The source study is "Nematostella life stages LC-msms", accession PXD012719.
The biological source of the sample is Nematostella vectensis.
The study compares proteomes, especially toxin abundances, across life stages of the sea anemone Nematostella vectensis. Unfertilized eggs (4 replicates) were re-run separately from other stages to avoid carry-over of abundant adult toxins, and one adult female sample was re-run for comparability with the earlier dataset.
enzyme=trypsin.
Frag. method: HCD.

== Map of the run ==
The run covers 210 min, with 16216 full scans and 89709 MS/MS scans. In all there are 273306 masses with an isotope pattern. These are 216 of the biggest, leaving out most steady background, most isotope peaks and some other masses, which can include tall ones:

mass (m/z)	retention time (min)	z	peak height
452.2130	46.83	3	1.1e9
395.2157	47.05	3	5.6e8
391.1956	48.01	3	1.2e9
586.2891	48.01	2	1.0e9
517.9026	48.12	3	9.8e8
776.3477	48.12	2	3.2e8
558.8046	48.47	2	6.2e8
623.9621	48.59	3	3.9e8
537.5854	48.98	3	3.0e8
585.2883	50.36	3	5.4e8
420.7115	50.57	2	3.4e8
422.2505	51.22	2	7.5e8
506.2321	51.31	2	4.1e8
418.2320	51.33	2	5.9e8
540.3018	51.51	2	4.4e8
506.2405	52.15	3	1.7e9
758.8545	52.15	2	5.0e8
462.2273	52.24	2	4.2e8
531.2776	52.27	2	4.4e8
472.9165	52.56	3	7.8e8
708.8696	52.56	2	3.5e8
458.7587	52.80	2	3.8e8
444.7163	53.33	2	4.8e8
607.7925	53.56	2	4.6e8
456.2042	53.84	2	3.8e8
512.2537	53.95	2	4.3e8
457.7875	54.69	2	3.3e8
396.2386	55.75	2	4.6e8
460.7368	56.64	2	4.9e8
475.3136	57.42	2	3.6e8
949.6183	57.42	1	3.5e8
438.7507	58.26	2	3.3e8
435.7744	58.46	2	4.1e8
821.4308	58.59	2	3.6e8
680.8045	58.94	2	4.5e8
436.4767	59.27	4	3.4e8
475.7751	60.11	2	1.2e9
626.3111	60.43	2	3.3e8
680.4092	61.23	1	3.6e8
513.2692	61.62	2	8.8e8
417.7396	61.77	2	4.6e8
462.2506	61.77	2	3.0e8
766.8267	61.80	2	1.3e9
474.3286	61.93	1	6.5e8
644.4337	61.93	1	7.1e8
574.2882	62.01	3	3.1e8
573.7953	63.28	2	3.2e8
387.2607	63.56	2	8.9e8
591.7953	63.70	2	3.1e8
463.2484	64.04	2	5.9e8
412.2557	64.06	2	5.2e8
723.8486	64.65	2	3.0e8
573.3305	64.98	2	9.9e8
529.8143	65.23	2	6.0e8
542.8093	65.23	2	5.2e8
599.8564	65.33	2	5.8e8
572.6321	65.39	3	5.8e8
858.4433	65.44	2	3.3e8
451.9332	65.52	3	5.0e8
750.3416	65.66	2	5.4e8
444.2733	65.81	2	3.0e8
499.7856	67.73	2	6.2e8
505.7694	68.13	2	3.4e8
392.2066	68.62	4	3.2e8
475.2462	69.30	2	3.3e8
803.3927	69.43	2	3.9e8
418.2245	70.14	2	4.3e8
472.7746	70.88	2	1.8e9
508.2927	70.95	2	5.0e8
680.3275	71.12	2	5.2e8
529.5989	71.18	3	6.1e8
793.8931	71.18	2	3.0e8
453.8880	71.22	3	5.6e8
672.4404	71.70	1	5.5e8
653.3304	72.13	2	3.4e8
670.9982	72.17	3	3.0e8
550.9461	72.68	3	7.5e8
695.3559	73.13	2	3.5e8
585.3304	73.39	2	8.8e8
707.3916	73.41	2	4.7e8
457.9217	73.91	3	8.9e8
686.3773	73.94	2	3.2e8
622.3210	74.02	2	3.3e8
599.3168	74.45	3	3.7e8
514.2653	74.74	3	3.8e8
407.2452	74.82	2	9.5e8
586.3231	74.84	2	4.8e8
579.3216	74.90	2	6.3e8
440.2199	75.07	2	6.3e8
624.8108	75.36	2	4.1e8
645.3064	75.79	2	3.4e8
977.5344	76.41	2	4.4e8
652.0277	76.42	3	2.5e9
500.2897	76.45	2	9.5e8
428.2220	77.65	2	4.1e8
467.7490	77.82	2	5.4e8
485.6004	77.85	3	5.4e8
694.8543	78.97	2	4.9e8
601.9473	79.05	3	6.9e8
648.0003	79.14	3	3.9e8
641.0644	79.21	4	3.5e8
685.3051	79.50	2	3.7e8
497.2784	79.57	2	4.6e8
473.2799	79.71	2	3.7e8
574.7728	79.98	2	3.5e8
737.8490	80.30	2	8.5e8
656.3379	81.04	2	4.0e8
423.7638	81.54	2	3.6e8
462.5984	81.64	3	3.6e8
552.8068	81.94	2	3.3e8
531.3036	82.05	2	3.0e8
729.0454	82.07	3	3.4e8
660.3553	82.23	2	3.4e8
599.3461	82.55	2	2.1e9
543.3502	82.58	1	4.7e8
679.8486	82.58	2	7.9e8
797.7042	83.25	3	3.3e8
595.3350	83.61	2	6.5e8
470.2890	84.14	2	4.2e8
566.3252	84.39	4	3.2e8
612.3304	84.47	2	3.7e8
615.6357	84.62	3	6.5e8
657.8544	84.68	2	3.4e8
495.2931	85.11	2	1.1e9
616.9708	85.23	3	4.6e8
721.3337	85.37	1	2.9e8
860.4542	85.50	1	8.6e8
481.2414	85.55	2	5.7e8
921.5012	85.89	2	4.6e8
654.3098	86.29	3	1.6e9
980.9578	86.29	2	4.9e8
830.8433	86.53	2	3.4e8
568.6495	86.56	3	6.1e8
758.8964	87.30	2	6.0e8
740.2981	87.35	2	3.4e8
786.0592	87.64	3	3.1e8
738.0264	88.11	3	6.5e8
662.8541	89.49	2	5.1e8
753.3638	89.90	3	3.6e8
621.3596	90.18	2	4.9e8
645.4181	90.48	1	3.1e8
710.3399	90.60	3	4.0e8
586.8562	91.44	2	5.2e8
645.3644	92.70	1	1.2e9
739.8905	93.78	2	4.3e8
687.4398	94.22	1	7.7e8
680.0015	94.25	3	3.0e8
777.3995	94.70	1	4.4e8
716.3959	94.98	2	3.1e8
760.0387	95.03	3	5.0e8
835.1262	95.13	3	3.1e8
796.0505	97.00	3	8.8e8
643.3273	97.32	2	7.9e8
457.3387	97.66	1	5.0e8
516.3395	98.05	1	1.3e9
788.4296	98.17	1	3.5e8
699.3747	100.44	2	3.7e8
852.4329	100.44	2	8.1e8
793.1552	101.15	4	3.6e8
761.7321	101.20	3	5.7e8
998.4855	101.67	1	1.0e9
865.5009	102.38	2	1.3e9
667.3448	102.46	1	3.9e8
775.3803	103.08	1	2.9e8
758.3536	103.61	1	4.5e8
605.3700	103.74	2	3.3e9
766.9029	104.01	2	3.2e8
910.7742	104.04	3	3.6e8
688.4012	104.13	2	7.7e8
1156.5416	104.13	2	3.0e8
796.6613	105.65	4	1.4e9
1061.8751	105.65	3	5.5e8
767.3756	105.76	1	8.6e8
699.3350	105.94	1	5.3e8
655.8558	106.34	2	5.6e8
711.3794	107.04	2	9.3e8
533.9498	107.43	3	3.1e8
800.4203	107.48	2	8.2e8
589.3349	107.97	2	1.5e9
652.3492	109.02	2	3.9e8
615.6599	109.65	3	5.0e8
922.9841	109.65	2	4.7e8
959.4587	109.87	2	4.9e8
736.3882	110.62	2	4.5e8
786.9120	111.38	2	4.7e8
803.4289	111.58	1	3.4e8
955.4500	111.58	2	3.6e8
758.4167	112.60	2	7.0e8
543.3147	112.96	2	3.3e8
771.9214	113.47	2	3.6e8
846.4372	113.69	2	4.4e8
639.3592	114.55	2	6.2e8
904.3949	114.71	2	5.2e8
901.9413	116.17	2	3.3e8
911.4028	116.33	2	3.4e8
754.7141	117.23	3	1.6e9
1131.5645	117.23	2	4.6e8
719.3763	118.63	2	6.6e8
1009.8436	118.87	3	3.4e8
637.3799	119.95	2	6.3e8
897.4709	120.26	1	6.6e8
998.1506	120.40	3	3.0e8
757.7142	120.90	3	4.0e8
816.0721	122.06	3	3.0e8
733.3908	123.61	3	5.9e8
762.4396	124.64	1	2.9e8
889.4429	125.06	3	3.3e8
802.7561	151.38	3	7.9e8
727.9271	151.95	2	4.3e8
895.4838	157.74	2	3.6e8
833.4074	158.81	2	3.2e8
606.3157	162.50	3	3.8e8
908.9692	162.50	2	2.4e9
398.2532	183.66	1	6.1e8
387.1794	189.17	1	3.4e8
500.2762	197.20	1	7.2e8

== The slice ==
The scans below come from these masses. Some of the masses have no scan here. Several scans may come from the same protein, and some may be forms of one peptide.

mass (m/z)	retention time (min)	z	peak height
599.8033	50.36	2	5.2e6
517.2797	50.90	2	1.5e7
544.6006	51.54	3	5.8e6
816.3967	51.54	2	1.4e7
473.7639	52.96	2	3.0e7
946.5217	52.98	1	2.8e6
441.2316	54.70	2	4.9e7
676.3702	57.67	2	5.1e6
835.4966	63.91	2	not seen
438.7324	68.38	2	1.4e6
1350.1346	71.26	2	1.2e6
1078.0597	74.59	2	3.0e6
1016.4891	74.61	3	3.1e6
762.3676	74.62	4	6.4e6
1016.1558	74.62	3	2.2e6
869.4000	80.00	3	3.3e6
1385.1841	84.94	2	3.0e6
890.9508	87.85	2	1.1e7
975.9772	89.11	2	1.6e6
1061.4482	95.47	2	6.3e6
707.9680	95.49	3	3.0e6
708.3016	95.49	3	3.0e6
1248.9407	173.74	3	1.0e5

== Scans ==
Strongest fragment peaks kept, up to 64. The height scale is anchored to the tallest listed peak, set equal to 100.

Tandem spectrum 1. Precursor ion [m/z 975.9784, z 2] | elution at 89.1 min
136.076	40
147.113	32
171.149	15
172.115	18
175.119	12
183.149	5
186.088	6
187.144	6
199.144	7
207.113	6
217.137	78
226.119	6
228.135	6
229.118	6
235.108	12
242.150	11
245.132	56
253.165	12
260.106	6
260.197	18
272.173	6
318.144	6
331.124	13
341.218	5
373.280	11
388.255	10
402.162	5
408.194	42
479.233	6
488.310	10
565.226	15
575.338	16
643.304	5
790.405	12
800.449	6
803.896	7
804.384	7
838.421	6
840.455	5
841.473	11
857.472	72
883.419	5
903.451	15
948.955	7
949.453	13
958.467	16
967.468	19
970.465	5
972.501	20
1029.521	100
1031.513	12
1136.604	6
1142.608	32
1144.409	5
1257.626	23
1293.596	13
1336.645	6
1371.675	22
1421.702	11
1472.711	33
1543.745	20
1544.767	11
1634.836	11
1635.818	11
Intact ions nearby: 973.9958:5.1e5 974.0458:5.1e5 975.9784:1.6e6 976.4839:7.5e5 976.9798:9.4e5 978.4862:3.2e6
Ion assignments: 147.113 (y1 +K), 260.197 (y2 +I), 373.280 (y3 +I), 488.310 (y4 +D), 575.338 (y5 +S), 800.449 (y7 +PQ), 857.472 (y8 +G), 972.501 (y9 +D), 1029.521 (y10 +G), 1142.608 (y11 +I), 1257.626 (y12 +D), 1371.675 (y13 +N), 1472.711 (y14 +T), 1543.745 (y15 +A), 245.132 (b2 +MI), 408.194 (b3 +Y), 479.233 (b4 +A), 217.137 (a2), 967.468 (prec-NH3^2+), 207.113 (internal YA-CO), 226.119 (internal PQ), 229.118 (internal DI), 235.108 (internal YA), 331.124 (internal TND), 402.162 (internal ATND), 136.076 (Imm-Y)
Top hit: MIYATNDIGDGPQSDIIK [almost certain]
Source protein: Neuroglian (NEMVEDRAFT_v1g240518, A7RT95)

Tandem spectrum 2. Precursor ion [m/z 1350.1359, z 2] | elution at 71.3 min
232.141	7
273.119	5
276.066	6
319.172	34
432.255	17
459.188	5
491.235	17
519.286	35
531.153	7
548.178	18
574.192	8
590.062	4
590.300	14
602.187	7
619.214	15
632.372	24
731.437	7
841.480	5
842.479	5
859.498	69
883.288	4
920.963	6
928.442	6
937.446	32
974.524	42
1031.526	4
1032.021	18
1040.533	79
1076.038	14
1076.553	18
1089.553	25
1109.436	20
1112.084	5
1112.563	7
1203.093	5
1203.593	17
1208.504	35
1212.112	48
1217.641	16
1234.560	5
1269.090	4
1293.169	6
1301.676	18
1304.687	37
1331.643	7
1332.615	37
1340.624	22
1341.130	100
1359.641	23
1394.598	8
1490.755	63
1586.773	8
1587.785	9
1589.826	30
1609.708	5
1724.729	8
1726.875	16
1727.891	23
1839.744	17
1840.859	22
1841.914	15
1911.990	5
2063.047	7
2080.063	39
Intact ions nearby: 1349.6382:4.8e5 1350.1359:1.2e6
Ion assignments: 232.141 (y2 +GR), 319.172 (y3 +S), 432.255 (y4 +I), 519.286 (y5 +S), 632.372 (y6 +L), 731.437 (y7 +V), 859.498 (y8 +Q), 974.524 (y9 +D), 1089.553 (y10 +D), 1217.641 (y11 +K), 1304.687 (y12 +S), 1490.755 (y13 +W), 1589.826 (y14 +V), 1726.875 (y15 +H), 920.963 (y16^2+ +N), 1911.990 (y17 +A), 2080.063 (y19 +PA), 1040.533 (y19^2+), 1076.038 (y20^2+ +A), 1212.112 (y23^2+ +SNA), 276.066 (b2 +C[+57.0215]D), 548.178 (b5 +SNA), 619.214 (b6 +A), 1109.436 (b11), 1208.504 (b12 +V), 1394.598 (b13 +W), 1609.708 (b15 +SK), 1724.729 (b16 +D), 1839.744 (b17 +D), 841.480 (y8-H2O), 842.479 (y8-NH3), 2063.047 (y19-NH3), 1031.526 (y19-H2O^2+), 1032.021 (y19-NH3^2+), 1203.093 (y23-H2O^2+), 1203.593 (y23-NH3^2+), 531.153 (b5-NH3), 602.187 (b6-NH3), 1340.624 (prec-H2O^2+), 1341.130 (prec-NH3^2+), 273.119 (internal SNA), 491.235 (internal PAANH), 590.300 (internal PAANHV), 1727.891 (y15 isotope)
Top hit: C[+57.0215]DSNAAPAANHVWSKDDQVLSISGR as its M+1 isotope [almost certain]
Source protein: Neuroglian (NEMVEDRAFT_v1g240518, A7RT95)

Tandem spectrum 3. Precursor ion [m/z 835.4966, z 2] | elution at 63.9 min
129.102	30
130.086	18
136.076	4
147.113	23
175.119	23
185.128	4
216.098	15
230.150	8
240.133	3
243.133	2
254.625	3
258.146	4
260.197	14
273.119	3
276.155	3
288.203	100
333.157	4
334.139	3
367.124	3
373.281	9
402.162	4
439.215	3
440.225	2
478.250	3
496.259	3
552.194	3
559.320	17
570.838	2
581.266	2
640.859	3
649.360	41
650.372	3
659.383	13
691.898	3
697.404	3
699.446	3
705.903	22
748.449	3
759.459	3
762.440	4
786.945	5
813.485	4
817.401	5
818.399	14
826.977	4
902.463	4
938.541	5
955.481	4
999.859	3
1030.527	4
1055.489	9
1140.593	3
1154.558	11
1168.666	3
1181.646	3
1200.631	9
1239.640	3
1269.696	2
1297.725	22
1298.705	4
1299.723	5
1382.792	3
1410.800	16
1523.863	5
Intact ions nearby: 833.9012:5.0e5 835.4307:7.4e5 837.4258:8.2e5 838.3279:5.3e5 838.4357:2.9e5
Ion assignments: 147.113 (y1 +K), 260.197 (y2 +I), 373.281 (y3 +L), 759.459 (y7), 230.150 (b2 +TK), 699.446 (b6), 1168.666 (b11), 1297.725 (b12 +E), 649.360 (b12^2+), 1410.800 (b13 +L), 705.903 (b13^2+), 1523.863 (b14 +I), 762.440 (b14^2+), 129.102 (y1-H2O), 130.086 (y1-NH3), 1382.792 (a13), 826.977 (prec-NH3^2+), 240.133 (internal ASV-H2O), 258.146 (internal ASV), 440.225 (internal RPDA)
Top hit: TKITVRPDASVELIK [almost certain]
Source protein: Neuroglian (NEMVEDRAFT_v1g240518, A7RT95)

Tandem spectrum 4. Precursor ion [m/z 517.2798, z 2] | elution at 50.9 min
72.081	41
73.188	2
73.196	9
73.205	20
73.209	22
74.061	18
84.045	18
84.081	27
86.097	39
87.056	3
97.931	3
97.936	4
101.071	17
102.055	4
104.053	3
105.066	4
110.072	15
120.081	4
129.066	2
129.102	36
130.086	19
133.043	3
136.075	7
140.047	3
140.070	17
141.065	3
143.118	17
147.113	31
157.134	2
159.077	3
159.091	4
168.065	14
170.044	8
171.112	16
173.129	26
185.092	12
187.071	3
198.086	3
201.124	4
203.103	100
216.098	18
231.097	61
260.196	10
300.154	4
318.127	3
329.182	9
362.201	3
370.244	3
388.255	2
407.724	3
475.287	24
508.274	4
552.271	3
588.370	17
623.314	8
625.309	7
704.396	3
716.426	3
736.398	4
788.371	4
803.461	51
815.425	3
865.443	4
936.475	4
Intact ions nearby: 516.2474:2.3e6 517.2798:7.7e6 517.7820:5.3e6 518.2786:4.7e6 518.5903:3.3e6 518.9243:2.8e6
Ion assignments: 147.113 (y1 +K), 260.196 (y2 +L), 388.255 (y3 +Q), 475.287 (y4 +S), 588.370 (y5 +L), 716.426 (y6 +Q), 803.461 (y7 +S), 231.097 (b2 +TE), 318.127 (b3 +S), 129.102 (y1-H2O), 130.086 (y1-NH3), 370.244 (y3-H2O), 74.061 (a1), 203.103 (a2), 508.274 (prec-H2O^2+), 173.129 (internal LS-CO), 198.086 (internal SQ-H2O), 201.124 (internal LS), 216.098 (internal SQ), 329.182 (internal SQL), 84.045 (Imm-E-H2O), 84.081 (Imm-K-NH3), 86.097 (Imm-L/I), 101.071 (Imm-Q), 102.055 (Imm-E)
Top hit: TESQLSQLK [almost certain]
Source protein: Neuroglian (NEMVEDRAFT_v1g240518, A7RT95)

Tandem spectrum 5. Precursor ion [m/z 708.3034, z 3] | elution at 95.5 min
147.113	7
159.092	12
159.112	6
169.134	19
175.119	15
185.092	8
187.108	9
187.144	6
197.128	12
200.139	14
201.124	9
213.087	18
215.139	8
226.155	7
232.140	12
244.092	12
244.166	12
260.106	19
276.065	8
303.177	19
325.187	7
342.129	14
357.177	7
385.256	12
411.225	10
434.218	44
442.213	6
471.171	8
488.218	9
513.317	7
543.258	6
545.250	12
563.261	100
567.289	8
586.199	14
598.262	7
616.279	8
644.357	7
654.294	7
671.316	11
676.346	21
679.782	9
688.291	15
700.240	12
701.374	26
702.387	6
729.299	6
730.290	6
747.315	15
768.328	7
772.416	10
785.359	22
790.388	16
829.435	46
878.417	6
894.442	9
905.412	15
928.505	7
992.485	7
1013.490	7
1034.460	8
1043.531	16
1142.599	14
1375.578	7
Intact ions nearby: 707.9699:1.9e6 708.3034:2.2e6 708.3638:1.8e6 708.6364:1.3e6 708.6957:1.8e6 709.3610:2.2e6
Ion assignments: 175.119 (y1 +R), 232.140 (y2 +G), 303.177 (y3 +A), 434.218 (y4 +M), 563.261 (y5 +E), 676.346 (y6 +I), 790.388 (y7 +N), 905.412 (y8 +D), 1034.460 (y9 +E), 1375.578 (y12 +PDE), 688.291 (y12^2+), 260.106 (b3 +AGM), 488.218 (b5 +LD), 616.279 (b6 +Q), 747.315 (b7 +M), 545.250 (y5-H2O), 679.782 (y12-NH3^2+), 598.262 (b6-H2O), 729.299 (b7-H2O), 730.290 (b7-NH3), 185.092 (internal PD-CO), 213.087 (internal PD), 244.092 (internal DQ), 342.129 (internal PDE), 357.177 (internal LDQ), 471.171 (internal PDEE), 586.199 (internal PDEED), 700.240 (internal PDEEDN)
Top hit: AGMLDQMPDEEDNIEMAGR as its M+1 isotope [almost certain]
Source protein: Neuroglian (NEMVEDRAFT_v1g240518, A7RT95)

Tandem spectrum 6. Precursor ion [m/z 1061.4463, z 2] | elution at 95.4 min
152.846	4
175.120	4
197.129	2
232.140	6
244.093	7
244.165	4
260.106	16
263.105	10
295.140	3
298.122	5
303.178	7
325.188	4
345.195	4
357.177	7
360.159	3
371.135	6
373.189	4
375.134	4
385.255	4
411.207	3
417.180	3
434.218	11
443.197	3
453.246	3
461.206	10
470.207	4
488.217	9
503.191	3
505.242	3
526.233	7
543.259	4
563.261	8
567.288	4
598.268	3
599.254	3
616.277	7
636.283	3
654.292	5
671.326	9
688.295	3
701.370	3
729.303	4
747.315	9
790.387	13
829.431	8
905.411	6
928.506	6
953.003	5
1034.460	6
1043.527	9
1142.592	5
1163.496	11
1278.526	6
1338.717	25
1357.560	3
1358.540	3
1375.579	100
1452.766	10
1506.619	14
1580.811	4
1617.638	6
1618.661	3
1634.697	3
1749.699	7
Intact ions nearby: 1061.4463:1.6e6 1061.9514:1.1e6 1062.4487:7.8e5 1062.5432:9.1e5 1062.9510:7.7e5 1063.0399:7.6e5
Ion assignments: 175.120 (y1 +R), 232.140 (y2 +G), 303.178 (y3 +A), 434.218 (y4 +M), 563.261 (y5 +E), 790.387 (y7 +NI), 905.411 (y8 +D), 1034.460 (y9 +E), 1163.496 (y10 +E), 1278.526 (y11 +D), 1375.579 (y12 +P), 688.295 (y12^2+), 1506.619 (y13 +M), 1634.697 (y14 +Q), 1749.699 (y15 +D), 260.106 (b3 +AGM), 373.189 (b4 +L), 488.217 (b5 +D), 616.277 (b6 +Q), 747.315 (b7 +M), 1357.560 (y12-H2O), 1358.540 (y12-NH3), 1617.638 (y14-NH3), 470.207 (b5-H2O), 598.268 (b6-H2O), 599.254 (b6-NH3), 729.303 (b7-H2O), 345.195 (a4), 244.093 (internal DQ), 357.177 (internal LDQ), 360.159 (internal MLD), 375.134 (internal DQM), 417.180 (internal GMLD)
Top hit: AGMLDQMPDEEDNIEMAGR [almost certain]
Source protein: Neuroglian (NEMVEDRAFT_v1g240518, A7RT95)

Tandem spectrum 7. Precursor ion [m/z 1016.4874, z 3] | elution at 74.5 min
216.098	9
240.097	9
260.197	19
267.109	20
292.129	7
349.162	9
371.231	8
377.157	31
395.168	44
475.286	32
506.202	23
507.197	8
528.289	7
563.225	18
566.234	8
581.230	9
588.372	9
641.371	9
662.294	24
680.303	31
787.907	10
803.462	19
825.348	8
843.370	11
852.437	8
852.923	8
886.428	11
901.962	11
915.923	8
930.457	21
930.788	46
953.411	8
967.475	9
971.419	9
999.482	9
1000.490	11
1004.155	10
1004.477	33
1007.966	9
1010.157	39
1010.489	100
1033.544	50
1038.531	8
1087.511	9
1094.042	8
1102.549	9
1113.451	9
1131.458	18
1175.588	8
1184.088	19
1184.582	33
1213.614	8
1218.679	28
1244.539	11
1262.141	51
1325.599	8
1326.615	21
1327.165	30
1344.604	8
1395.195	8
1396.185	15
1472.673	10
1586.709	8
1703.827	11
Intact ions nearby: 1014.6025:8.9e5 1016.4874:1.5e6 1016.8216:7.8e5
Ion assignments: 260.197 (y2 +LK), 475.286 (y4 +SQ), 588.372 (y5 +L), 803.462 (y7 +SQ), 1033.544 (y9 +TE), 1218.679 (y11 +GK), 787.907 (y14^2+ +NNQ), 1703.827 (y15 +E), 852.437 (y15^2+), 901.962 (y16^2+ +V), 1038.531 (y18^2+ +C[+57.0215]I), 1102.549 (y19^2+ +Q), 1184.088 (y20^2+ +Y), 1262.141 (y22^2+ +GV), 1395.195 (y24^2+ +HE), 930.457 (y24^3+), 395.168 (b3 +EQH), 581.230 (b5 +EG), 680.303 (b6 +V), 843.370 (b7 +Y), 971.419 (b8 +Q), 1131.458 (b9 +C[+57.0215]), 566.234 (b9^2+), 1244.539 (b10 +I), 1472.673 (b12 +VE), 1586.709 (b13 +N), 371.231 (y3-NH3), 1094.042 (y19-NH3^2+), 1175.588 (y20-NH3^2+), 240.097 (b2-H2O), 377.157 (b3-H2O), 506.202 (b4-H2O), 563.225 (b5-H2O), 662.294 (b6-H2O), 825.348 (b7-H2O), 953.411 (b8-H2O), 1113.451 (b9-H2O), 1325.599 (b11-H2O), 1010.157 (prec-H2O^3+), 1010.489 (prec-NH3^3+), 216.098 (internal SQ), 267.109 (internal HE), 292.129 (internal YQ), 930.788 (y24^3+ isotope), 1184.582 (y20^2+ isotope)
Top hit: EQHEGVYQC[+57.0215]IVENNQGKTESQLSQLK as its M+1 isotope [almost certain]
Source protein: Neuroglian (NEMVEDRAFT_v1g240518, A7RT95)

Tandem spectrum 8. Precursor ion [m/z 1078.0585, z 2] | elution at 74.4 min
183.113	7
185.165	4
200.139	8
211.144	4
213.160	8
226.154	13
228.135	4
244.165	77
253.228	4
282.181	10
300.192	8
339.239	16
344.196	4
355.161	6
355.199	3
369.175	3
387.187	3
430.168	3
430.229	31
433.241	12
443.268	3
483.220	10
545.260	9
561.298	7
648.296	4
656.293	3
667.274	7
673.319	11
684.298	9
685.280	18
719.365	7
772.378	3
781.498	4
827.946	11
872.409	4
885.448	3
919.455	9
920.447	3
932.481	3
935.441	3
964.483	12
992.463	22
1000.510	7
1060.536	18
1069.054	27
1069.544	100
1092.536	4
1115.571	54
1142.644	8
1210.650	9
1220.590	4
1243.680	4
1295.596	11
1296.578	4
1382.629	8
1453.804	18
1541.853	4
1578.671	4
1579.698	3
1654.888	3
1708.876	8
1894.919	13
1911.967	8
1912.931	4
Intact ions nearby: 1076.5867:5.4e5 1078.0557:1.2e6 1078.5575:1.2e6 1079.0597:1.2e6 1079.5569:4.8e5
Ion assignments: 244.165 (y2 +PK), 430.229 (y4 +GE), 545.260 (y5 +D), 673.319 (y6 +Q), 772.378 (y7 +V), 919.455 (y8 +F), 1115.571 (y10 +PV), 1243.680 (y11 +K), 1453.804 (y13 +PL), 1654.888 (y15 +NS), 827.946 (y15^2+), 885.448 (y16^2+ +D), 964.483 (y18^2+ +GT), 228.135 (b2 +QV), 1911.967 (b18), 226.154 (y2-H2O), 355.199 (y3-H2O), 656.293 (y6-NH3), 1000.510 (y9-H2O), 369.175 (b4-NH3), 483.220 (b5-H2O), 684.298 (b7-H2O), 685.280 (b7-NH3), 1708.876 (b16-NH3), 1894.919 (b18-NH3), 200.139 (a2), 1069.054 (prec-H2O^2+), 1069.544 (prec-NH3^2+), 211.144 (internal PL), 339.239 (internal PLK), 344.196 (internal PVF), 443.268 (internal PVFV)
Top hit: QVGTDNSPLKPVFVQDGEPK [almost certain]
Source protein: Neuroglian (NEMVEDRAFT_v1g240518, A7RT95)

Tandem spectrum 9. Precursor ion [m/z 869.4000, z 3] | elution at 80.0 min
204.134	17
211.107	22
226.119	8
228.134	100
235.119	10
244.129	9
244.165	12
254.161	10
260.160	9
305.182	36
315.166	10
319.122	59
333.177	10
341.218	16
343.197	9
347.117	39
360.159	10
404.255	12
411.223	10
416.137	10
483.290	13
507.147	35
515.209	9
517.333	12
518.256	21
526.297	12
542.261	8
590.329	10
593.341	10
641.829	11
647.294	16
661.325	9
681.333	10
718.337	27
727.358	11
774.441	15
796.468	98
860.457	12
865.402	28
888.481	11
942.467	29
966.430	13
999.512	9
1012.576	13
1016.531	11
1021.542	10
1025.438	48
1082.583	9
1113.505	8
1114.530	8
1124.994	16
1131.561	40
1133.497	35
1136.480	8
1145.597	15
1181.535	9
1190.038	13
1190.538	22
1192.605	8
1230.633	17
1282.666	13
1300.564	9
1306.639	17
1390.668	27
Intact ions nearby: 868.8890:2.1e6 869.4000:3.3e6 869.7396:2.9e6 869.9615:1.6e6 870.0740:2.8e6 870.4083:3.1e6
Ion assignments: 204.134 (y2 +GK), 333.177 (y3 +E), 518.256 (y5 +NA), 647.294 (y6 +E), 718.337 (y7 +A), 865.402 (y8 +F), 1025.438 (y9 +C[+57.0215]), 1300.564 (y11 +FQ), 1133.497 (y20^2+), 1190.038 (y21^2+ +I), 228.134 (b2 +VQ), 341.218 (b3 +I), 1021.542 (b9), 1192.605 (b11 +NG), 1306.639 (b12 +N), 727.358 (b13^2+ +F), 315.166 (y3-H2O), 1136.480 (y10-NH3), 1124.994 (y20-NH3^2+), 1181.535 (y21-NH3^2+), 211.107 (b2-NH3), 681.333 (internal PRPSQD), 1190.538 (y21^2+ isotope)
Top hit: VQIPRPSQDNGNFQC[+57.0215]FAENAEGK [highly likely]
Source protein: Neuroglian (NEMVEDRAFT_v1g240518, A7RT95)

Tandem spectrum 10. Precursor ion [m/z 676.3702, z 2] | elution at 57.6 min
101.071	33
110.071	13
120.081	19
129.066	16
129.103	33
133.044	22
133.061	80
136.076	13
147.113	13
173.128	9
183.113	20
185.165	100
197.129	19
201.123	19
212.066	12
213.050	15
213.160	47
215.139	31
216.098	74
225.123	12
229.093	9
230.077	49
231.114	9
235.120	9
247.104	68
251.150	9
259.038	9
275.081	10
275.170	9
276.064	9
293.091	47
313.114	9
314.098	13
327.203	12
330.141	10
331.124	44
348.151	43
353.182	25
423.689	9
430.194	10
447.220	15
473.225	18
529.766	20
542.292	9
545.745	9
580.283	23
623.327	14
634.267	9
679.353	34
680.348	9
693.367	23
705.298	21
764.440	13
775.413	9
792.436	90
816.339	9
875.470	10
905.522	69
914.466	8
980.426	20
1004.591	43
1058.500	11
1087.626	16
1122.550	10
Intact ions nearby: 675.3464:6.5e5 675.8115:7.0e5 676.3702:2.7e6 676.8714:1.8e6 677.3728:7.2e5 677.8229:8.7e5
Ion assignments: 133.061 (y1 +N), 247.104 (y2 +N), 348.151 (y3 +T), 447.220 (y4 +V), 213.160 (b2 +IV), 327.203 (b3 +N), 542.292 (b5 +SQ), 679.353 (b6 +H), 792.436 (b7 +L), 905.522 (b8 +I), 1004.591 (b9 +V), 229.093 (y2-H2O), 230.077 (y2-NH3), 330.141 (y3-H2O), 331.124 (y3-NH3), 430.194 (y4-NH3), 1122.550 (y10-NH3), 775.413 (b7-NH3), 1087.626 (b10-H2O), 185.165 (a2), 764.440 (a7), 173.128 (internal VT-CO), 183.113 (internal VT-H2O), 201.123 (internal VT), 216.098 (internal SQ), 251.150 (internal HL), 101.071 (Imm-Q), 110.071 (Imm-H)
Top hit: IVNSQHLIVTNN [almost certain]
Source protein: Neuroglian (NEMVEDRAFT_v1g240518, A7RT95)

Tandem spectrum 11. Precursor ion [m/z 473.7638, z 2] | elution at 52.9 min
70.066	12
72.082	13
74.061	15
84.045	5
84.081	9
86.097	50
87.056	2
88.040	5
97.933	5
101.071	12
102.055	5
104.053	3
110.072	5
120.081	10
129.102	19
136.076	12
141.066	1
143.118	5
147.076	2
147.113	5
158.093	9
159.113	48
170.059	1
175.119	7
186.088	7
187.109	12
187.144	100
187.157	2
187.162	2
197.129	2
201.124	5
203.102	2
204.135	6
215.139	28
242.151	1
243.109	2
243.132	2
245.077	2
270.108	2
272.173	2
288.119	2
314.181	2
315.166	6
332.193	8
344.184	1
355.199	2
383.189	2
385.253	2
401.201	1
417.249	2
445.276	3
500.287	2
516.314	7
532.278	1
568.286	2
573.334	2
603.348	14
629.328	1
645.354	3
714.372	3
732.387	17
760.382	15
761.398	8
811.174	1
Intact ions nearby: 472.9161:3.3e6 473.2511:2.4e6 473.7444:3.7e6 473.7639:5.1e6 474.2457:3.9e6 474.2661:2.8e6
Ion assignments: 147.113 (y1 +K), 204.135 (y2 +G), 332.193 (y3 +Q), 445.276 (y4 +I), 516.314 (y5 +A), 603.348 (y6 +S), 732.387 (y7 +E), 215.139 (b2 +TL), 344.184 (b3 +E), 129.102 (y1-H2O), 187.109 (y2-NH3), 314.181 (y3-H2O), 315.166 (y3-NH3), 714.372 (y7-H2O), 197.129 (b2-H2O), 74.061 (a1), 187.144 (a2), 158.093 (internal QG-CO), 186.088 (internal QG), 242.151 (internal IQ), 243.132 (internal LE), 270.108 (internal ESA-H2O), 288.119 (internal ESA), 401.201 (internal LESA), 84.045 (Imm-E-H2O), 84.081 (Imm-K-NH3), 86.097 (Imm-L/I), 101.071 (Imm-Q), 102.055 (Imm-E)
Top hit: TLESAIQGK [almost certain]
Source protein: Neuroglian (NEMVEDRAFT_v1g240518, A7RT95)

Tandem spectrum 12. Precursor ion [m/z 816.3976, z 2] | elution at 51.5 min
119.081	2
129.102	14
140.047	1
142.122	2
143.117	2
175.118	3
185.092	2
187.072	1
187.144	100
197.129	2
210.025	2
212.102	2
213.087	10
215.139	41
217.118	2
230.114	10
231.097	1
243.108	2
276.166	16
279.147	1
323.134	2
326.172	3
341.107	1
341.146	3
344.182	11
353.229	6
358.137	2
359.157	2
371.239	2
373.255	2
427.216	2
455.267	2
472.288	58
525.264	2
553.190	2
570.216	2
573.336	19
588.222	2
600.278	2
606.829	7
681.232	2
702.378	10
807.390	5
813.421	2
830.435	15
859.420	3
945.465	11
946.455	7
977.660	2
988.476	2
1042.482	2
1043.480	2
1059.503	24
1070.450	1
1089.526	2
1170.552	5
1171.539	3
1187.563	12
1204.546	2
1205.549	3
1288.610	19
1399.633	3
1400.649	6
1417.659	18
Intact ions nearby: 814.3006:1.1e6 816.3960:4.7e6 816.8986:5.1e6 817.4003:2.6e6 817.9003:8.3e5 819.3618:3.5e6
Ion assignments: 276.166 (y2 +RT), 472.288 (y4 +PV), 573.336 (y5 +T), 702.378 (y6 +E), 830.435 (y7 +Q), 945.465 (y8 +D), 1059.503 (y9 +N), 1187.563 (y10 +Q), 1288.610 (y11 +T), 1417.659 (y12 +E), 215.139 (b2 +TI), 344.182 (b3 +E), 1042.482 (y9-NH3), 1399.633 (y12-H2O), 197.129 (b2-H2O), 326.172 (b3-H2O), 427.216 (b4-H2O), 187.144 (a2), 807.390 (prec-H2O^2+), 212.102 (internal TQ-H2O), 213.087 (internal ET-H2O), 230.114 (internal TQ), 231.097 (internal ET), 243.108 (internal QN), 341.146 (internal ETQ-H2O), 353.229 (internal PVR), 358.137 (internal QND), 359.157 (internal ETQ), 1043.480 (y9-NH3 isotope)
Top hit: TIETQNDQETPVRT [almost certain]
Source protein: Neuroglian (NEMVEDRAFT_v1g240518, A7RT95)

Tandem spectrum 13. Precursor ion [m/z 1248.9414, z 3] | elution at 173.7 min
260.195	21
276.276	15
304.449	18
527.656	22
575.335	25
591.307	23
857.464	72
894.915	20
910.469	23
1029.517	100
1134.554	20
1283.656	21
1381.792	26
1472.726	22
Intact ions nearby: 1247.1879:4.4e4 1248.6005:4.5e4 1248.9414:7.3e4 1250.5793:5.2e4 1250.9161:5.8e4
Ion assignments: 260.195 (y2 +IK), 575.335 (y5 +SDI), 857.464 (y8 +GPQ), 1029.517 (y10 +GD), 1472.726 (y14), 910.469 (y17^2+ +IYA), 591.307 (b5)
Top hit: YSILNP[+15.9949]GYYELWEFMIYATNDIGDGPQSDIIK as its M+3 isotope [about even]; else YSILNPGYYELWEFM[+15.9949]IYATNDIGDGPQSDIIK as its M+3 isotope [less likely]
Localization is not certain.
Source protein: Neuroglian (NEMVEDRAFT_v1g240518, A7RT95), if the peptide is right

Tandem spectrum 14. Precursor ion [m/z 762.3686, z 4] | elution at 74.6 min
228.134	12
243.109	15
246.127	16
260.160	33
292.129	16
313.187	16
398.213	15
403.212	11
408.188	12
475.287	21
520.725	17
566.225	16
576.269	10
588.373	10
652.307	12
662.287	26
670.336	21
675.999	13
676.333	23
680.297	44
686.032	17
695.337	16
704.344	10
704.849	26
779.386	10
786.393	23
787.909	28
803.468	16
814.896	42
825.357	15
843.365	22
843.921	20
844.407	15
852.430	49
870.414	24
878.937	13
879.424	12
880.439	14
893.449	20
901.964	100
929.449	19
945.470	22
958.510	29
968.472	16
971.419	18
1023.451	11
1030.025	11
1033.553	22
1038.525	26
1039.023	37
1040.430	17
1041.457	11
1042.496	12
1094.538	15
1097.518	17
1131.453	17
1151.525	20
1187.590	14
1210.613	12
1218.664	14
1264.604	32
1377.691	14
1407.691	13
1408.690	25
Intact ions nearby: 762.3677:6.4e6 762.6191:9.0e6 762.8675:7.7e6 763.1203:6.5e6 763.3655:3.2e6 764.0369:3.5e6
Relative to scan 4, this peptide measures about 2012.90 Da heavier. The peaks in common include that scan's y4, y5 and y7.
Ion assignments: 475.287 (y4), 588.373 (y5 +L), 803.468 (y7 +SQ), 1033.553 (y9 +TE), 1218.664 (y11 +GK), 787.909 (y14^2+ +NNQ), 852.430 (y15^2+ +E), 901.964 (y16^2+ +V), 958.510 (y17^2+ +I), 1038.525 (y18^2+ +C[+57.0215]), 680.297 (b6), 843.365 (b7 +Y), 971.419 (b8 +Q), 1131.453 (b9 +C[+57.0215]), 566.225 (b9^2+), 779.386 (y14-NH3^2+), 843.921 (y15-NH3^2+), 893.449 (y16-NH3^2+), 1030.025 (y18-NH3^2+), 662.287 (b6-H2O), 825.357 (b7-H2O), 652.307 (a6), 243.109 (internal NQ), 292.129 (internal YQ), 1039.023 (y18^2+ isotope)
Top hit: EQHEGVYQC[+57.0215]IVENNQGKTESQLSQLK [highly likely]
Source protein: Neuroglian (NEMVEDRAFT_v1g240518, A7RT95)

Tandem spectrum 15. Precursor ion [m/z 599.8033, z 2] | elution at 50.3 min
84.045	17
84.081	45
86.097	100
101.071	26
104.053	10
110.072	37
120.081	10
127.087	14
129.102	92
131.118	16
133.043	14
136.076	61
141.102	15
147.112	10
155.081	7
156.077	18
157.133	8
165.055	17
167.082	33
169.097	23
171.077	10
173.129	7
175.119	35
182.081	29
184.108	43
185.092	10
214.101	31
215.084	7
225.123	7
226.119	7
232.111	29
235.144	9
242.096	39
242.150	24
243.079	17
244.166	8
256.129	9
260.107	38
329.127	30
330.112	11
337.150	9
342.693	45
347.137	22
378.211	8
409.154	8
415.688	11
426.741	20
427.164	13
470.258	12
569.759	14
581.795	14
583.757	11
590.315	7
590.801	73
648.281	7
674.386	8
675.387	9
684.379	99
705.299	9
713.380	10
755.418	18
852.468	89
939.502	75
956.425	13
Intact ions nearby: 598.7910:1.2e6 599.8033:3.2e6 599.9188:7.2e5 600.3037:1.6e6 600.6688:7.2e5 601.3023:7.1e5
Ion assignments: 175.119 (y1 +R), 684.379 (y6), 342.693 (y6^2+), 755.418 (y7 +A), 378.211 (y7^2+), 852.468 (y8 +P), 426.741 (y8^2+), 939.502 (y9 +S), 470.258 (y9^2+), 260.107 (b2 +QM), 347.137 (b3 +S), 242.096 (b2-H2O), 243.079 (b2-NH3), 329.127 (b3-H2O), 330.112 (b3-NH3), 427.164 (b4-NH3), 101.071 (a1), 232.111 (a2), 590.801 (prec-H2O^2+), 141.102 (internal PA-CO), 167.082 (internal SP-H2O), 169.097 (internal PA), 185.092 (internal SP), 256.129 (internal SPA), 84.045 (Imm-Q-NH3), 86.097 (Imm-L/I), 104.053 (Imm-M)
Top hit: QMSPAPNNAIR [almost certain]
Source protein: Neuroglian (NEMVEDRAFT_v1g240518, A7RT95)

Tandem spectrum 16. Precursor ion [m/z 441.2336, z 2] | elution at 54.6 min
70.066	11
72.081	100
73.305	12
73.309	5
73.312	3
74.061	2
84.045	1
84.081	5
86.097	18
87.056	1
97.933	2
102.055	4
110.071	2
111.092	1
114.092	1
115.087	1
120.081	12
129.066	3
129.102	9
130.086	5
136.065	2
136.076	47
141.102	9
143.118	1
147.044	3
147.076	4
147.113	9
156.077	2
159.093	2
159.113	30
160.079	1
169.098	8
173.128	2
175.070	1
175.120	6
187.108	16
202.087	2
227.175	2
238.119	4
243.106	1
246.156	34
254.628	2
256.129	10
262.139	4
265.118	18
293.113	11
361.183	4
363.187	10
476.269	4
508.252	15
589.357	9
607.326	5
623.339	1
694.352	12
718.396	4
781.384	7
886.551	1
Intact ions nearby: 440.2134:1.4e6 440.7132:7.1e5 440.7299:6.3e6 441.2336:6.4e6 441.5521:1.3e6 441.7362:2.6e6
Ion assignments: 147.113 (y1 +K), 262.139 (y2 +D), 363.187 (y3 +T), 476.269 (y4 +I), 589.357 (y5 +I), 718.396 (y6 +E), 293.113 (b2 +YE), 129.102 (y1-H2O), 130.086 (y1-NH3), 265.118 (a2), 74.061 (Imm-T), 84.045 (Imm-E-H2O), 84.081 (Imm-K-NH3), 86.097 (Imm-L/I), 102.055 (Imm-E), 136.076 (Imm-Y)
Top hit: YEIITDK [almost certain]
Source protein: Neuroglian (NEMVEDRAFT_v1g240518, A7RT95)

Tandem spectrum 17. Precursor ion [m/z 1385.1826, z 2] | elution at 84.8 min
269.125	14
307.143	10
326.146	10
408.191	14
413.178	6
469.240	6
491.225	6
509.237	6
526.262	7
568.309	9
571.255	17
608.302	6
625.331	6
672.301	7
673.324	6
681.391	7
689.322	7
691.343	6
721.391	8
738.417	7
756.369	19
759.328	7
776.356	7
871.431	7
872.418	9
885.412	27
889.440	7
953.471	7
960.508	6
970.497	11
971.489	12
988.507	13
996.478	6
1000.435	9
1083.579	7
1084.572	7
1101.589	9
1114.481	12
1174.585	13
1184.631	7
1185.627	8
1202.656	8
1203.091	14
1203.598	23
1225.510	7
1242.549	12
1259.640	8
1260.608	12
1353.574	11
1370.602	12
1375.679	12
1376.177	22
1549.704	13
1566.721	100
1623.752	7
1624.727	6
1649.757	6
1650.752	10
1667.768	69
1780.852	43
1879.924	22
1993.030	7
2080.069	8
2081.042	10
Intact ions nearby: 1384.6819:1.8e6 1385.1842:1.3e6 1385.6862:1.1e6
Ion assignments: 307.143 (y2 +C[+57.0215]K), 408.191 (y3 +T), 571.255 (y4 +Y), 756.369 (y6 +GK), 885.412 (y7 +E), 1000.435 (y8 +D), 1114.481 (y9 +N), 1242.549 (y10 +Q), 1370.602 (y11 +Q), 1566.721 (y13 +PV), 1667.768 (y14 +T), 1780.852 (y15 +I), 1879.924 (y16 +V), 1174.585 (y21^2+), 1203.091 (y22^2+ +G), 1259.640 (y23^2+ +L), 689.322 (b7), 776.356 (b8 +S), 889.440 (b9 +L), 988.507 (b10 +V), 1101.589 (b11 +I), 1225.510 (y10-NH3), 1353.574 (y11-NH3), 1549.704 (y13-NH3), 1649.757 (y14-H2O), 1650.752 (y14-NH3), 672.301 (b7-NH3), 759.328 (b8-NH3), 871.431 (b9-H2O), 872.418 (b9-NH3), 970.497 (b10-H2O), 971.489 (b10-NH3), 1083.579 (b11-H2O), 1084.572 (b11-NH3), 1184.631 (b12-H2O), 1185.627 (b12-NH3), 960.508 (a10), 1375.679 (prec-H2O^2+), 1376.177 (prec-NH3^2+), 269.125 (internal PGN), 326.146 (internal GPGN), 469.240 (internal PGNSL), 568.309 (internal PGNSLV), 1203.598 (y22^2+ isotope)
Top hit: YSLGPGNSLVITPVQQNDEGKYTC[+57.0215]K as its M+1 isotope [almost certain]
Source protein: Neuroglian (NEMVEDRAFT_v1g240518, A7RT95)

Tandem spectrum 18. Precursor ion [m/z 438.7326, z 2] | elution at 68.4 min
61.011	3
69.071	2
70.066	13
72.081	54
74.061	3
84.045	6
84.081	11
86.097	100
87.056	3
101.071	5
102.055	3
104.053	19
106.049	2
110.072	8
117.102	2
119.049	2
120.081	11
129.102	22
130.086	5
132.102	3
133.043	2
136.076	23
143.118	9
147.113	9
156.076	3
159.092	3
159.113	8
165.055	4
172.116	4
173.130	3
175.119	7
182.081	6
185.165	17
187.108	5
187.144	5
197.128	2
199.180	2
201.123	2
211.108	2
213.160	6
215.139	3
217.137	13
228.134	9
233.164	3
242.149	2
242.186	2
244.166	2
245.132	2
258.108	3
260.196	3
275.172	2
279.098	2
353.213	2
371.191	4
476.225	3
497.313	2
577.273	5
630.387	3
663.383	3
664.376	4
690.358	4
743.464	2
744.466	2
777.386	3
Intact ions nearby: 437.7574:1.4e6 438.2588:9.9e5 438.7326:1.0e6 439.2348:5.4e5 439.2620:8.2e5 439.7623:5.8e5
Ion assignments: 175.119 (y1 +R), 476.225 (y3 +WD), 577.273 (y4 +T), 690.358 (y5 +L), 777.386 (y6 +S), 187.108 (b2 +VS), 159.113 (a2), 72.081 (Imm-V), 74.061 (Imm-T), 86.097 (Imm-L/I), 159.092 (Imm-W)
Top hit: VSLTWDR [more likely than not]
Source protein: Neuroglian (NEMVEDRAFT_v1g240518, A7RT95), if the peptide is right

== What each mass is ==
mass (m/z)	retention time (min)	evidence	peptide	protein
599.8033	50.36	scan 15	QMSPAPNNAIR	Neuroglian (A7RT95)
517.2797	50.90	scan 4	TESQLSQLK	Neuroglian (A7RT95)
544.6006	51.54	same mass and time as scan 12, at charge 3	TIETQNDQETPVRT	Neuroglian (A7RT95)
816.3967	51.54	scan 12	TIETQNDQETPVRT	Neuroglian (A7RT95)
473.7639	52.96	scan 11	TLESAIQGK	Neuroglian (A7RT95)
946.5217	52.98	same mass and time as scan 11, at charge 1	TLESAIQGK	Neuroglian (A7RT95)
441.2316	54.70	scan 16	YEIITDK	Neuroglian (A7RT95)
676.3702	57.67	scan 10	IVNSQHLIVTNN	Neuroglian (A7RT95)
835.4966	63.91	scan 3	TKITVRPDASVELIK	Neuroglian (A7RT95)
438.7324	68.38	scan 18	VSLTWDR (uncertain)	Neuroglian (A7RT95), if the peptide is right
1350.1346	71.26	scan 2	C[+57.0215]DSNAAPAANHVWSKDDQVLSISGR as its M+1 isotope	Neuroglian (A7RT95)
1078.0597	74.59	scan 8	QVGTDNSPLKPVFVQDGEPK	Neuroglian (A7RT95)
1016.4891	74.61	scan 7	EQHEGVYQC[+57.0215]IVENNQGKTESQLSQLK as its M+1 isotope	Neuroglian (A7RT95)
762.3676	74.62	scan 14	EQHEGVYQC[+57.0215]IVENNQGKTESQLSQLK	Neuroglian (A7RT95)
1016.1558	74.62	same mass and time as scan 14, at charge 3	EQHEGVYQC[+57.0215]IVENNQGKTESQLSQLK	Neuroglian (A7RT95)
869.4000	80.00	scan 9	VQIPRPSQDNGNFQC[+57.0215]FAENAEGK	Neuroglian (A7RT95)
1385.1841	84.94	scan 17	YSLGPGNSLVITPVQQNDEGKYTC[+57.0215]K as its M+1 isotope	Neuroglian (A7RT95)
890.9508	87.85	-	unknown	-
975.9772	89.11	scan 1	MIYATNDIGDGPQSDIIK	Neuroglian (A7RT95)
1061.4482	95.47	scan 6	AGMLDQMPDEEDNIEMAGR	Neuroglian (A7RT95)
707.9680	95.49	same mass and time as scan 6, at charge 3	AGMLDQMPDEEDNIEMAGR	Neuroglian (A7RT95)
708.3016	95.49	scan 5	AGMLDQMPDEEDNIEMAGR as its M+1 isotope	Neuroglian (A7RT95)
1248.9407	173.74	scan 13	YSILNP[+15.9949]GYYELWEFMIYATNDIGDGPQSDIIK as its M+3 isotope (only a guess)	Neuroglian (A7RT95), if the peptide is right

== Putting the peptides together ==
- Scans 1, 2, 3, 4, 5, 6, 7, 8, 9, 10, 11, 12, 14, 15, 16 and 17: 14 peptides of Neuroglian (NEMVEDRAFT_v1g240518, A7RT95). These scans cover residues 132-138, 147-169, 296-324, 333-343, 383-408, 454-465, 525-574, 594-608, 870-887, 937-950 and 1267-1285 of its 1349 residues. Scans 13 and 18 may belong here too.